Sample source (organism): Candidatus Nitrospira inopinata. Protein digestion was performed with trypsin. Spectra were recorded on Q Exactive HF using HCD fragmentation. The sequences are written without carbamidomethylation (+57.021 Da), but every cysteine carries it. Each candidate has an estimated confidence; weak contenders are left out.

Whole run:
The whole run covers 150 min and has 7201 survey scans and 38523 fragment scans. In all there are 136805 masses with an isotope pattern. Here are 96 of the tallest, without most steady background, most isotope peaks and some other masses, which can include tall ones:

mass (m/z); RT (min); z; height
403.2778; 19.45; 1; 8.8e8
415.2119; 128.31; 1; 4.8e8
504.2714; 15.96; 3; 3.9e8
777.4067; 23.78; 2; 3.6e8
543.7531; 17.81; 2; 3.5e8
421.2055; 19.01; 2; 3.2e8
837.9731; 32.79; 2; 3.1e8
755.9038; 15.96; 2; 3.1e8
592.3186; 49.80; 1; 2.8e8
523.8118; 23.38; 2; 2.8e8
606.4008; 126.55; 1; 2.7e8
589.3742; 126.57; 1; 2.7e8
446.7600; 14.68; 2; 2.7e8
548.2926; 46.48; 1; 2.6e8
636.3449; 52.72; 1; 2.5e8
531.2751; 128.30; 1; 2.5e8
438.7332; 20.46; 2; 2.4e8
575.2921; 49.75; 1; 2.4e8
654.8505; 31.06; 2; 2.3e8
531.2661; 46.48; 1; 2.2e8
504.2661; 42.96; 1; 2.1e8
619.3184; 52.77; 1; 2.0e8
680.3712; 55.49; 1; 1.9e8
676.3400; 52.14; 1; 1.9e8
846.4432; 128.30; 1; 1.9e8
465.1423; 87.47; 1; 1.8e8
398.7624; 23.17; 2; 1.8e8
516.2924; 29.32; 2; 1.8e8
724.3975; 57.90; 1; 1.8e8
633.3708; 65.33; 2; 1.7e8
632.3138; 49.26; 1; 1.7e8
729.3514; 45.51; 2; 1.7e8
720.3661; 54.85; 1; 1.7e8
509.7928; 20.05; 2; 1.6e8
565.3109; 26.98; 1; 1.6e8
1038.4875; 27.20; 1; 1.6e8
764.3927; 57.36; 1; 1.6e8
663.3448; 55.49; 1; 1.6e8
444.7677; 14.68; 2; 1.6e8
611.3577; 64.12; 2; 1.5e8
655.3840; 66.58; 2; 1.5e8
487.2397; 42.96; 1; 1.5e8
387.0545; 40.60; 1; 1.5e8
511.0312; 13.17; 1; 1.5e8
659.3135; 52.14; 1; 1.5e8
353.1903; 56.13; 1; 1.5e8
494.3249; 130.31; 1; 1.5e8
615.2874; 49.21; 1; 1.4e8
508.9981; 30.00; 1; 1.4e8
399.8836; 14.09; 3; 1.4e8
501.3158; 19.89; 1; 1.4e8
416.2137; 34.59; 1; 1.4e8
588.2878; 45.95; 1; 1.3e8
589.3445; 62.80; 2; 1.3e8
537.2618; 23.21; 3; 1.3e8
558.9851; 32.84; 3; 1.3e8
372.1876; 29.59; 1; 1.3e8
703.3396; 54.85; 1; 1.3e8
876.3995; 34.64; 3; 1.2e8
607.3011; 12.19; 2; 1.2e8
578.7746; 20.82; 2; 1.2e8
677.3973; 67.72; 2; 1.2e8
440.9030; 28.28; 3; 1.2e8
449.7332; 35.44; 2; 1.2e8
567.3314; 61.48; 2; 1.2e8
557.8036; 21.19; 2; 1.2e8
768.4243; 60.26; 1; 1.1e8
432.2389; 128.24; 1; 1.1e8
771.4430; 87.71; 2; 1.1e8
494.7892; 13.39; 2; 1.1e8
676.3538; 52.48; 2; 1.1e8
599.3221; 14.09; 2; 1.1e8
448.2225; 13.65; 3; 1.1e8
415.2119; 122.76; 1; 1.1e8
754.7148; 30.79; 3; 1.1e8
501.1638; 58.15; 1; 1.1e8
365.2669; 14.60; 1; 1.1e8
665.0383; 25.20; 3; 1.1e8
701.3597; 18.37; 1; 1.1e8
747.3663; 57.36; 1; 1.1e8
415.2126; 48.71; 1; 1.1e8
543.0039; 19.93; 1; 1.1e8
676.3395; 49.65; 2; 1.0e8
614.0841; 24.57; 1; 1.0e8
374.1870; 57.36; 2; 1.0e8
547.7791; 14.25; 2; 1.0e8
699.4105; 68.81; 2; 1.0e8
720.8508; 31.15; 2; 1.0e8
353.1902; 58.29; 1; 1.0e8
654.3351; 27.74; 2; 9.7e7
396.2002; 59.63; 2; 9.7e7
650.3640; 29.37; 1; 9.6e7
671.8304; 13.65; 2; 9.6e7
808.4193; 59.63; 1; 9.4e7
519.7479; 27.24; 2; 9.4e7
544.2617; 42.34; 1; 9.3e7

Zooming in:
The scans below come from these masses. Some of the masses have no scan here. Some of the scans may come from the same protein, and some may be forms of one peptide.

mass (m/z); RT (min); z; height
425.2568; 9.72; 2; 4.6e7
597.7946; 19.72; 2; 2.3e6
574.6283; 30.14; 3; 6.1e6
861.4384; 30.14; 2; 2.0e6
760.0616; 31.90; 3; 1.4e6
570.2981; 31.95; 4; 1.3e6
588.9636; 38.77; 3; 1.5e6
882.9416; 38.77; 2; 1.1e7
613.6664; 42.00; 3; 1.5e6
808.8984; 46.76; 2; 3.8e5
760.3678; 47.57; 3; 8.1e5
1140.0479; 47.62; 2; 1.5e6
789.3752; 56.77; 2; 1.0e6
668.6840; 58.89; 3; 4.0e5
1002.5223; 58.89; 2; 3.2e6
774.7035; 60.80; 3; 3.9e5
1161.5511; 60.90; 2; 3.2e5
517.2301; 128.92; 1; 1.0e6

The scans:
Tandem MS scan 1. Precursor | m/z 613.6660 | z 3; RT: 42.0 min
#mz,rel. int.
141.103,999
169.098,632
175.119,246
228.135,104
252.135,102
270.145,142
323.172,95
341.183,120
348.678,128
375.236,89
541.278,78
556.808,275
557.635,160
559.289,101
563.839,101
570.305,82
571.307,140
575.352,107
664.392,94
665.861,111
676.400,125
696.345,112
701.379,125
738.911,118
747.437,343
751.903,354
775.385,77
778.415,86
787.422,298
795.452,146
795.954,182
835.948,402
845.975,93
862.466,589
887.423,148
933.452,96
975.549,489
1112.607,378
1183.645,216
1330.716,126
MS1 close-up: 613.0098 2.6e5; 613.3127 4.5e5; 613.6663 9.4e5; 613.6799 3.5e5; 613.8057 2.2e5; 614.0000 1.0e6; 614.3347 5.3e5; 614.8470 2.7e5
Possible peptides:
* PAPATAFAHLDATTVLSR (99%)
Fragment ions: 175.119 (y(1)), 375.236 (y(3)), 575.352 (y(5)), 676.400 (y(6)), 747.437 (y(7)), 862.466 (y(8)), 975.549 (y(9)), 1112.607 (y(10)), 556.808 (y(10)(2+)), 1183.645 (y(11)), 1330.716 (y(12)), 665.861 (y(12)(2+)), 701.379 (y(13)(2+)), 751.903 (y(14)(2+)), 787.422 (y(15)(2+)), 835.948 (y(16)(2+)), 557.635 (y(16)(3+)), 169.098 (b(2)), 778.415 (y(15)-H2O(2+)), 141.103 (a(2)), 252.135 (int. PAT-H2O), 270.145 (int. PAT), 341.183 (int. APAT), 559.289 (int. PATAFA)

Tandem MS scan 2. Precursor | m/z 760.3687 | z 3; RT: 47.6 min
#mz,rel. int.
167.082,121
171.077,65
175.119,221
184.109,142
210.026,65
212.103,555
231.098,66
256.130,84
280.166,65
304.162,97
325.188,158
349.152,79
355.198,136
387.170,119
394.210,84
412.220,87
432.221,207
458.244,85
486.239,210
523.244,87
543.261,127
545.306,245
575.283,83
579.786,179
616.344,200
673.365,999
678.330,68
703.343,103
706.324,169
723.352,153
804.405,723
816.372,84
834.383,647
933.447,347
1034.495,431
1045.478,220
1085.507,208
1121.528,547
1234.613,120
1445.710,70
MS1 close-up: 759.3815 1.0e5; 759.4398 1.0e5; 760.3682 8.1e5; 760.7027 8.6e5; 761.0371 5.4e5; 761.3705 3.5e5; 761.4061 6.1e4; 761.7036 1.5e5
Possible peptides:
* MPSAVGYQPNLSTEMGALQER (98%)
Fragment ions: 175.119 (y(1)), 304.162 (y(2)), 432.221 (y(3)), 545.306 (y(4)), 616.344 (y(5)), 673.365 (y(6)), 804.405 (y(7)), 933.447 (y(8)), 1034.495 (y(9)), 1121.528 (y(10)), 1234.613 (y(11)), 1445.710 (y(13)), 723.352 (y(13)(2+)), 387.170 (b(4)), 486.239 (b(5)), 543.261 (b(6)), 706.324 (b(7)), 834.383 (b(8)), 1045.478 (b(10)), 816.372 (b(8)-H2O), 458.244 (a(5)), 678.330 (a(7)), 184.109 (int. PN-CO), 212.103 (int. PN), 231.098 (int. TE), 256.130 (int. PSA), 325.188 (int. PNL), 349.152 (int. GYQ), 355.198 (int. PSAV), 412.220 (int. PNLS), 575.283 (int. PSAVGY)

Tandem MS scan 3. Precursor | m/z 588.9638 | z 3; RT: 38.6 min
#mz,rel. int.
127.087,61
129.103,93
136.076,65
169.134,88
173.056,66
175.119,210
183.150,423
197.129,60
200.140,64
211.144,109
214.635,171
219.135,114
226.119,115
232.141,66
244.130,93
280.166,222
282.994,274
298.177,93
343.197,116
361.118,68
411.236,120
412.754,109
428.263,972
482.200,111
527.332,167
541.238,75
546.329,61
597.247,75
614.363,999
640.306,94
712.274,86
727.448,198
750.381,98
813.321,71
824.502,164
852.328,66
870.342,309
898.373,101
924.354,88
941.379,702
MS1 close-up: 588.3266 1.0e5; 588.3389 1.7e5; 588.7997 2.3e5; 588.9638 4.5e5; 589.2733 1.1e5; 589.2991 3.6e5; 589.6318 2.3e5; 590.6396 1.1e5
Possible peptides:
* [Carbamyl]-GMEVHDTGAPISVPVGR (85%)
* something unlisted (15%)
Fragment ions: 175.119 (y(1)), 232.141 (y(2)), 428.263 (y(4)), 214.635 (y(4)(2+)), 527.332 (y(5)), 614.363 (y(6)), 727.448 (y(7)), 824.502 (y(8)), 412.754 (y(8)(2+)), 361.118 (b(3)), 597.247 (b(5)), 712.274 (b(6)), 813.321 (b(7)), 870.342 (b(8)), 941.379 (b(9)), 411.236 (y(4)-NH3), 852.328 (b(8)-H2O), 169.134 (int. VP-CO), 183.150 (int. PI-CO), 197.129 (int. VP), 211.144 (int. PI), 226.119 (int. GAP), 280.166 (int. PIS-H2O), 298.177 (int. PIS)

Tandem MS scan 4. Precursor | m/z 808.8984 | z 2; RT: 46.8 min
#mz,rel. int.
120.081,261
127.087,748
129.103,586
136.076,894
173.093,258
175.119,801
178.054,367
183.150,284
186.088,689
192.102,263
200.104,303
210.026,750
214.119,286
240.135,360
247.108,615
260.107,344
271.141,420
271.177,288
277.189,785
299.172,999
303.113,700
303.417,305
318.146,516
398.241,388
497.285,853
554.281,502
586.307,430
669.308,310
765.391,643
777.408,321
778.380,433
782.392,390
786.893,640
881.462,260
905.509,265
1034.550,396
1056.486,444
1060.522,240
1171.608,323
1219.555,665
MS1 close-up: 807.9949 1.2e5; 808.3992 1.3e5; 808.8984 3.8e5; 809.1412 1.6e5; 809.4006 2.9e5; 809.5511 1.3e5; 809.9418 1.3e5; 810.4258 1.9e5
Possible peptides:
* [Carbamyl]-AALVYGQMNEPPGAR (40%)
* something unlisted (60%)
Fragment ions: 175.119 (y(1)), 497.285 (y(5)), 1056.486 (y(10)), 1219.555 (y(11)), 186.088 (b(2)), 299.172 (b(3)), 398.241 (b(4)), 271.177 (a(3)), 136.076 (imm. Y)

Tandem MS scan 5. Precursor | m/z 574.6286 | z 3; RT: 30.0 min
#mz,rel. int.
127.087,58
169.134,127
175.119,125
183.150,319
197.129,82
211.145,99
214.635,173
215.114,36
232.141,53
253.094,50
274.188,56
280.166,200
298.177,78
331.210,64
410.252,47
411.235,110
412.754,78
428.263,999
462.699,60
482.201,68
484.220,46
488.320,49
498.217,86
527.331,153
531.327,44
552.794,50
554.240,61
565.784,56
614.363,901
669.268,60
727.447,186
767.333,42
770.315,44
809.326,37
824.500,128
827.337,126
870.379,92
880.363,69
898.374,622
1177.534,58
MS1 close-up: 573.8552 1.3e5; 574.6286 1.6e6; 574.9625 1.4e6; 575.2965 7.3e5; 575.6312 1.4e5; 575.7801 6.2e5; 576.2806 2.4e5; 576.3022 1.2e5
Against scan 3, the neutral mass is about 43.01 Da lighter. Shared peaks include scan 3's y(2), y(4), y(4)(2+), y(5), y(6), y(7), y(8) and y(8)(2+). Shifted by that mass: that scan's b(5) to 554.240, b(6) to 669.268, b(7) to 770.315, b(8) to 827.337, b(9) to 898.374.
Possible peptides:
* GMEVHDTGAPISVPVGR (99%)
Fragment ions: 175.119 (y(1)), 232.141 (y(2)), 331.210 (y(3)), 428.263 (y(4)), 214.635 (y(4)(2+)), 527.331 (y(5)), 614.363 (y(6)), 727.447 (y(7)), 824.500 (y(8)), 412.754 (y(8)(2+)), 554.240 (b(5)), 669.268 (b(6)), 770.315 (b(7)), 827.337 (b(8)), 898.374 (b(9)), 498.217 (b(10)(2+)), 215.114 (y(2)-NH3), 410.252 (y(4)-H2O), 411.235 (y(4)-NH3), 809.326 (b(8)-H2O), 880.363 (b(9)-H2O), 1177.534 (b(12)-H2O), 870.379 (a(9)), 169.134 (int. VP-CO), 183.150 (int. PI-CO), 197.129 (int. VP), 211.145 (int. PI), 253.094 (int. HD), 280.166 (int. PIS-H2O), 298.177 (int. PIS)

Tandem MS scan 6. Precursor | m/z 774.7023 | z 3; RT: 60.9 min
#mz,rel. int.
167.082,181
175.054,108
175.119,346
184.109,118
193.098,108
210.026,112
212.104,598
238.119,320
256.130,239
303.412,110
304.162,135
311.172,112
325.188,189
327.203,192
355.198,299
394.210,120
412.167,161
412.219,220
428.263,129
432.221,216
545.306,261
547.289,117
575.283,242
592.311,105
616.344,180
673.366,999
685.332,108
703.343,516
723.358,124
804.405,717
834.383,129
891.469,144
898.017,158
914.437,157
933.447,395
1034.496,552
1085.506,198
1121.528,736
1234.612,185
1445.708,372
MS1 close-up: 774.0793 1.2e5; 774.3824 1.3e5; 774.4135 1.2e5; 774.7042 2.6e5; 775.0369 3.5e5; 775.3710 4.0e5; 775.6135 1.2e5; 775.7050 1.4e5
Against scan 2, the neutral mass is about 43.00 Da heavier. Recurring here: that scan's y(6), y(7), y(8), y(9), y(10), y(11), y(13) and y(13)(2+).
Possible peptides:
* [Carbamyl]-MPSAVGYQPNLSTEMGALQER (80%)
* something unlisted (20%)
Fragment ions: 175.119 (y(1)), 304.162 (y(2)), 432.221 (y(3)), 545.306 (y(4)), 616.344 (y(5)), 673.366 (y(6)), 804.405 (y(7)), 933.447 (y(8)), 1034.496 (y(9)), 1121.528 (y(10)), 1234.612 (y(11)), 1445.708 (y(13)), 723.358 (y(13)(2+)), 175.054 (b(1)), 412.167 (b(4)-H2O), 184.109 (int. PN-CO), 212.104 (int. PN), 238.119 (int. PSA-H2O), 256.130 (int. PSA), 325.188 (int. PNL), 355.198 (int. PSAV), 412.219 (int. PNLS), 575.283 (int. PSAVGY)

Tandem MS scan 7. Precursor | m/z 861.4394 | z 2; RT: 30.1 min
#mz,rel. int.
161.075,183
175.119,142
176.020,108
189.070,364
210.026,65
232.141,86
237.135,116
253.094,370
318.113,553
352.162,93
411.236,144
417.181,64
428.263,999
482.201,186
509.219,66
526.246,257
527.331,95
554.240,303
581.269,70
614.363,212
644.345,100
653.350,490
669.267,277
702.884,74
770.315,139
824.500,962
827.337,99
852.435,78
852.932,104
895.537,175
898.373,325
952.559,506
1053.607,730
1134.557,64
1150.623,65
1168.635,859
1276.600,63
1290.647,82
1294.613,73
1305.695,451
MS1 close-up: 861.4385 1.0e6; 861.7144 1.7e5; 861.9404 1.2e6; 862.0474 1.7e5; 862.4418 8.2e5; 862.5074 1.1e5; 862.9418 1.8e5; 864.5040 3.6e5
The same neutral mass as scan 5, in a different charge state and at about the same time. The peaks in common include scan 5's b(8), b(9), y(1), y(2), y(4), y(5), y(6) and y(8).
Possible peptides:
* GMEVHDTGAPISVPVGR (99%)
Fragment ions: 175.119 (y(1)), 232.141 (y(2)), 428.263 (y(4)), 527.331 (y(5)), 614.363 (y(6)), 824.500 (y(8)), 895.537 (y(9)), 952.559 (y(10)), 1053.607 (y(11)), 1168.635 (y(12)), 1305.695 (y(13)), 653.350 (y(13)(2+)), 702.884 (y(14)(2+)), 189.070 (b(2)), 318.113 (b(3)), 417.181 (b(4)), 554.240 (b(5)), 669.267 (b(6)), 770.315 (b(7)), 827.337 (b(8)), 898.373 (b(9)), 1294.613 (b(13)), 411.236 (y(4)-NH3), 1150.623 (y(12)-H2O), 644.345 (y(13)-H2O(2+)), 1276.600 (b(13)-H2O), 161.075 (a(2)), 526.246 (a(5)), 852.435 (prec-H2O(2+)), 852.932 (prec-NH3(2+)), 237.135 (int. VH), 253.094 (int. HD), 352.162 (int. VHD)

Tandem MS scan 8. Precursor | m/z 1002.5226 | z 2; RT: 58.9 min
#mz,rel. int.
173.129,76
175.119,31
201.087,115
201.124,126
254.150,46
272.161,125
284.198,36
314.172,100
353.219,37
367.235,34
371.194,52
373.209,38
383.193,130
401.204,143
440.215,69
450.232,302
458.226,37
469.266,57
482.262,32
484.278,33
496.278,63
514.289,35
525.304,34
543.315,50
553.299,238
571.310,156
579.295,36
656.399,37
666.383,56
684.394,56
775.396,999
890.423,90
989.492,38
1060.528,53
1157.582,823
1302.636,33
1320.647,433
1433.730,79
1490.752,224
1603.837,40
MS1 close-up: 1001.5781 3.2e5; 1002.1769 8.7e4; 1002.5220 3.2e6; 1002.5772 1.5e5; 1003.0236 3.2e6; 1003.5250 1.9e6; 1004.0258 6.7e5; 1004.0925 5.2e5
Possible peptides:
* SLAELGIYPAVDPLDSTSR (99%)
Fragment ions: 175.119 (y(1)), 450.232 (y(4)), 775.396 (y(7)), 890.423 (y(8)), 989.492 (y(9)), 1060.528 (y(10)), 1157.582 (y(11)), 579.295 (y(11)(2+)), 1320.647 (y(12)), 1433.730 (y(13)), 1490.752 (y(14)), 1603.837 (y(15)), 201.124 (b(2)), 272.161 (b(3)), 401.204 (b(4)), 514.289 (b(5)), 571.310 (b(6)), 684.394 (b(7)), 1302.636 (y(12)-H2O), 254.150 (b(3)-H2O), 383.193 (b(4)-H2O), 496.278 (b(5)-H2O), 553.299 (b(6)-H2O), 666.383 (b(7)-H2O), 173.129 (a(2)), 373.209 (a(4)), 543.315 (a(6)), 656.399 (a(7)), 201.087 (int. AE), 284.198 (int. LGI), 314.172 (int. LAE), 371.194 (int. AELG)

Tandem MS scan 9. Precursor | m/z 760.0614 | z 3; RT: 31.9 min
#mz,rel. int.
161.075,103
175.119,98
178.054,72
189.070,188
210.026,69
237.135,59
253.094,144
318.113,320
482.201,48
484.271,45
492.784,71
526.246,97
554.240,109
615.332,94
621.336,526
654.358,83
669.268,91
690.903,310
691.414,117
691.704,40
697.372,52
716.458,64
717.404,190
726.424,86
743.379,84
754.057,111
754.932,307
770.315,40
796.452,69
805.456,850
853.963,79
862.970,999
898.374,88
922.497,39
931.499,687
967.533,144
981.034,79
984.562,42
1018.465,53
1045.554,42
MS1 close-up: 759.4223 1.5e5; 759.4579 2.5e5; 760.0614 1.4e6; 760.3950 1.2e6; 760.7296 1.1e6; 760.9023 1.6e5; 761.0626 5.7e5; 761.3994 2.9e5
Relative to scan 7, the neutral mass is about 556.30 Da heavier. Shared peaks include that scan's b(2), b(3), b(5), b(6), b(7), b(9) and y(1). Shifted by that mass, divided by the ion's charge: that scan's y(4) to 984.562 (y(9) here), y(13)(2+) to 931.499 (y(18)(2+) here), y(14)(2+) to 981.034 (y(19)(2+) here).
Possible peptides:
* GMEVHDTGAPISVPVGRETLGR (90%)
Fragment ions: 175.119 (y(1)), 984.562 (y(9)), 492.784 (y(9)(2+)), 690.903 (y(13)(2+)), 726.424 (y(14)(2+)), 754.932 (y(15)(2+)), 805.456 (y(16)(2+)), 862.970 (y(17)(2+)), 931.499 (y(18)(2+)), 981.034 (y(19)(2+)), 654.358 (y(19)(3+)), 1045.554 (y(20)(2+)), 697.372 (y(20)(3+)), 189.070 (b(2)), 318.113 (b(3)), 554.240 (b(5)), 669.268 (b(6)), 770.315 (b(7)), 898.374 (b(9)), 967.533 (y(9)-NH3), 484.271 (y(9)-NH3(2+)), 796.452 (y(16)-H2O(2+)), 853.963 (y(17)-H2O(2+)), 922.497 (y(18)-H2O(2+)), 161.075 (a(2)), 526.246 (a(5)), 754.057 (prec-H2O(3+)), 237.135 (int. VH), 253.094 (int. HD)

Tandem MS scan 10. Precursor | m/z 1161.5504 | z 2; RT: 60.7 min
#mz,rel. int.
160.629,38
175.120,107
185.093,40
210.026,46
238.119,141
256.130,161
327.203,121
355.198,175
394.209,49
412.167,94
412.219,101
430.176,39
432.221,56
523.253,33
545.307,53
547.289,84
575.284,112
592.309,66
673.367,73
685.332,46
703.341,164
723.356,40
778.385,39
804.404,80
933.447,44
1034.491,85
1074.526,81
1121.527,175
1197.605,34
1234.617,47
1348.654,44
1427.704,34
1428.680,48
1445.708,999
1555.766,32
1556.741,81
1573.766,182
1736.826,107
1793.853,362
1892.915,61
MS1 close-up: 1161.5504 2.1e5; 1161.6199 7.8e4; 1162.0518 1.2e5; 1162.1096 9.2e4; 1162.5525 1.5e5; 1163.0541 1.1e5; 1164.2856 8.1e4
Relative to scan 2, this peptide measures about 43.00 Da heavier. The peaks in common include scan 2's y(6), y(7), y(8), y(9), y(10), y(11), y(13) and y(13)(2+). Shifted by that mass: scan 2's b(4) to 430.176.
Possible peptides:
* [Carbamyl]-MPSAVGYQPNLSTEMGALQER (80%)
* something unlisted (20%)
Fragment ions: 175.120 (y(1)), 432.221 (y(3)), 545.307 (y(4)), 673.367 (y(6)), 804.404 (y(7)), 933.447 (y(8)), 1034.491 (y(9)), 1121.527 (y(10)), 1234.617 (y(11)), 1348.654 (y(12)), 1445.708 (y(13)), 723.356 (y(13)(2+)), 1573.766 (y(14)), 1736.826 (y(15)), 1793.853 (y(16)), 1892.915 (y(17)), 1074.526 (y(20)(2+)), 430.176 (b(4)), 1427.704 (y(13)-H2O), 1428.680 (y(13)-NH3), 1555.766 (y(14)-H2O), 1556.741 (y(14)-NH3), 778.385 (y(14)-H2O(2+)), 412.167 (b(4)-H2O), 185.093 (int. PS), 238.119 (int. PSA-H2O), 256.130 (int. PSA), 355.198 (int. PSAV), 412.219 (int. PNLS), 575.284 (int. PSAVGY)

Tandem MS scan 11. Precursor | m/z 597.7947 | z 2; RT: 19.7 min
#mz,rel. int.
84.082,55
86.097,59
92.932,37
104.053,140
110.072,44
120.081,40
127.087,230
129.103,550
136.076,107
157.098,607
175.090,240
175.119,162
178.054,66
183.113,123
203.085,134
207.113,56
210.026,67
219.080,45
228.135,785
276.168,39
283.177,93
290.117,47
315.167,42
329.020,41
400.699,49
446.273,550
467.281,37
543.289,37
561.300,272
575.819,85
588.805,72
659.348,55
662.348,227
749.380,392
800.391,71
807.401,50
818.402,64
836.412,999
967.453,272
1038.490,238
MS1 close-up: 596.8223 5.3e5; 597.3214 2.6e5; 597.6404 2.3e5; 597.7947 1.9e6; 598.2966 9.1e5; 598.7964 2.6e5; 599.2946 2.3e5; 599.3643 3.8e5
Possible peptides:
* GVAMSSTDGLTR (99%)
Fragment ions: 175.119 (y(1)), 276.168 (y(2)), 446.273 (y(4)), 561.300 (y(5)), 662.348 (y(6)), 749.380 (y(7)), 836.412 (y(8)), 967.453 (y(9)), 1038.490 (y(10)), 157.098 (b(2)), 228.135 (b(3)), 543.289 (y(5)-H2O), 818.402 (y(8)-H2O), 129.103 (a(2)), 175.090 (int. AM-CO), 203.085 (int. AM), 219.080 (int. MS), 290.117 (int. AMS), 86.097 (imm. L/I), 104.053 (imm. M)

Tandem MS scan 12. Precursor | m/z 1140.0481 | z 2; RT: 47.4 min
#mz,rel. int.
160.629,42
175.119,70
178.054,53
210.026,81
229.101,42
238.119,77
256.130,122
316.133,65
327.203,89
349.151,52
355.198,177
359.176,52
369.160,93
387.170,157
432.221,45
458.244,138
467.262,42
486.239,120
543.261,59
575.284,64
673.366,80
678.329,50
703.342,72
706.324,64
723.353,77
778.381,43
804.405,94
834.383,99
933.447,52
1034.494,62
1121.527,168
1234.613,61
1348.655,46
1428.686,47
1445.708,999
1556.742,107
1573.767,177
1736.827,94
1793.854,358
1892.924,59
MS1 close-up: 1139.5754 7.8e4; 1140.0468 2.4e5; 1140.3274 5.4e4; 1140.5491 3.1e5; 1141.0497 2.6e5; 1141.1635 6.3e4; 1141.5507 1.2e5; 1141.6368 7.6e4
The same neutral mass as scan 2, at another charge and at about the same time. Shared peaks include scan 2's y(6), y(7), y(8), y(9), y(10), y(11), y(13) and y(13)(2+).
Possible peptides:
* MPSAVGYQPNLSTEMGALQER (99%)
Fragment ions: 175.119 (y(1)), 432.221 (y(3)), 673.366 (y(6)), 804.405 (y(7)), 933.447 (y(8)), 1034.494 (y(9)), 1121.527 (y(10)), 1234.613 (y(11)), 1348.655 (y(12)), 1445.708 (y(13)), 723.353 (y(13)(2+)), 1573.767 (y(14)), 1736.827 (y(15)), 1793.854 (y(16)), 1892.924 (y(17)), 229.101 (b(2)), 316.133 (b(3)), 387.170 (b(4)), 486.239 (b(5)), 543.261 (b(6)), 706.324 (b(7)), 834.383 (b(8)), 1428.686 (y(13)-NH3), 1556.742 (y(14)-NH3), 778.381 (y(14)-H2O(2+)), 369.160 (b(4)-H2O), 359.176 (a(4)), 458.244 (a(5)), 678.329 (a(7)), 238.119 (int. PSA-H2O), 256.130 (int. PSA), 349.151 (int. GYQ), 355.198 (int. PSAV), 575.284 (int. PSAVGY)

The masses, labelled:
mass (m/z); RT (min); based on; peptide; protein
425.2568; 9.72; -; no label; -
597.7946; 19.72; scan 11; GVAMSSTDGLTR; atpD
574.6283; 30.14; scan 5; GMEVHDTGAPISVPVGR; atpD
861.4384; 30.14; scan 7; GMEVHDTGAPISVPVGR; atpD
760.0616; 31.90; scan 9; GMEVHDTGAPISVPVGRETLGR; atpD
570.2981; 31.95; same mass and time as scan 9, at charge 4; GMEVHDTGAPISVPVGRETLGR; atpD
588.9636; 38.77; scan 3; [Carbamyl]-GMEVHDTGAPISVPVGR; atpD
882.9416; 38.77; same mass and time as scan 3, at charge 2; [Carbamyl]-GMEVHDTGAPISVPVGR; atpD
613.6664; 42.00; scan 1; PAPATAFAHLDATTVLSR; atpD
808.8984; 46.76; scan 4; [Carbamyl]-AALVYGQMNEPPGAR (only a guess); atpD, if the peptide is right
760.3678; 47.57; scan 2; MPSAVGYQPNLSTEMGALQER; atpD
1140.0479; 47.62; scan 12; MPSAVGYQPNLSTEMGALQER; atpD
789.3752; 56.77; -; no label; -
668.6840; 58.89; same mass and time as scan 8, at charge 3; SLAELGIYPAVDPLDSTSR; atpD
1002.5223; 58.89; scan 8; SLAELGIYPAVDPLDSTSR; atpD
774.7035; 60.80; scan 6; [Carbamyl]-MPSAVGYQPNLSTEMGALQER (uncertain); atpD, if the peptide is right
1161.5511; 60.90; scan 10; [Carbamyl]-MPSAVGYQPNLSTEMGALQER (uncertain); atpD, if the peptide is right
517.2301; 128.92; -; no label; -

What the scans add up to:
- Scans 1, 2, 3, 5, 7, 8, 9, 11 and 12: 6 peptides of ATP synthase subunit beta (atpD, A0A0S4KNY5, Candidatus Nitrospira). These scans cover residues 62-95, 278-298 and 323-359 of its 480 residues. Scans 4, 6 and 10 may belong here too.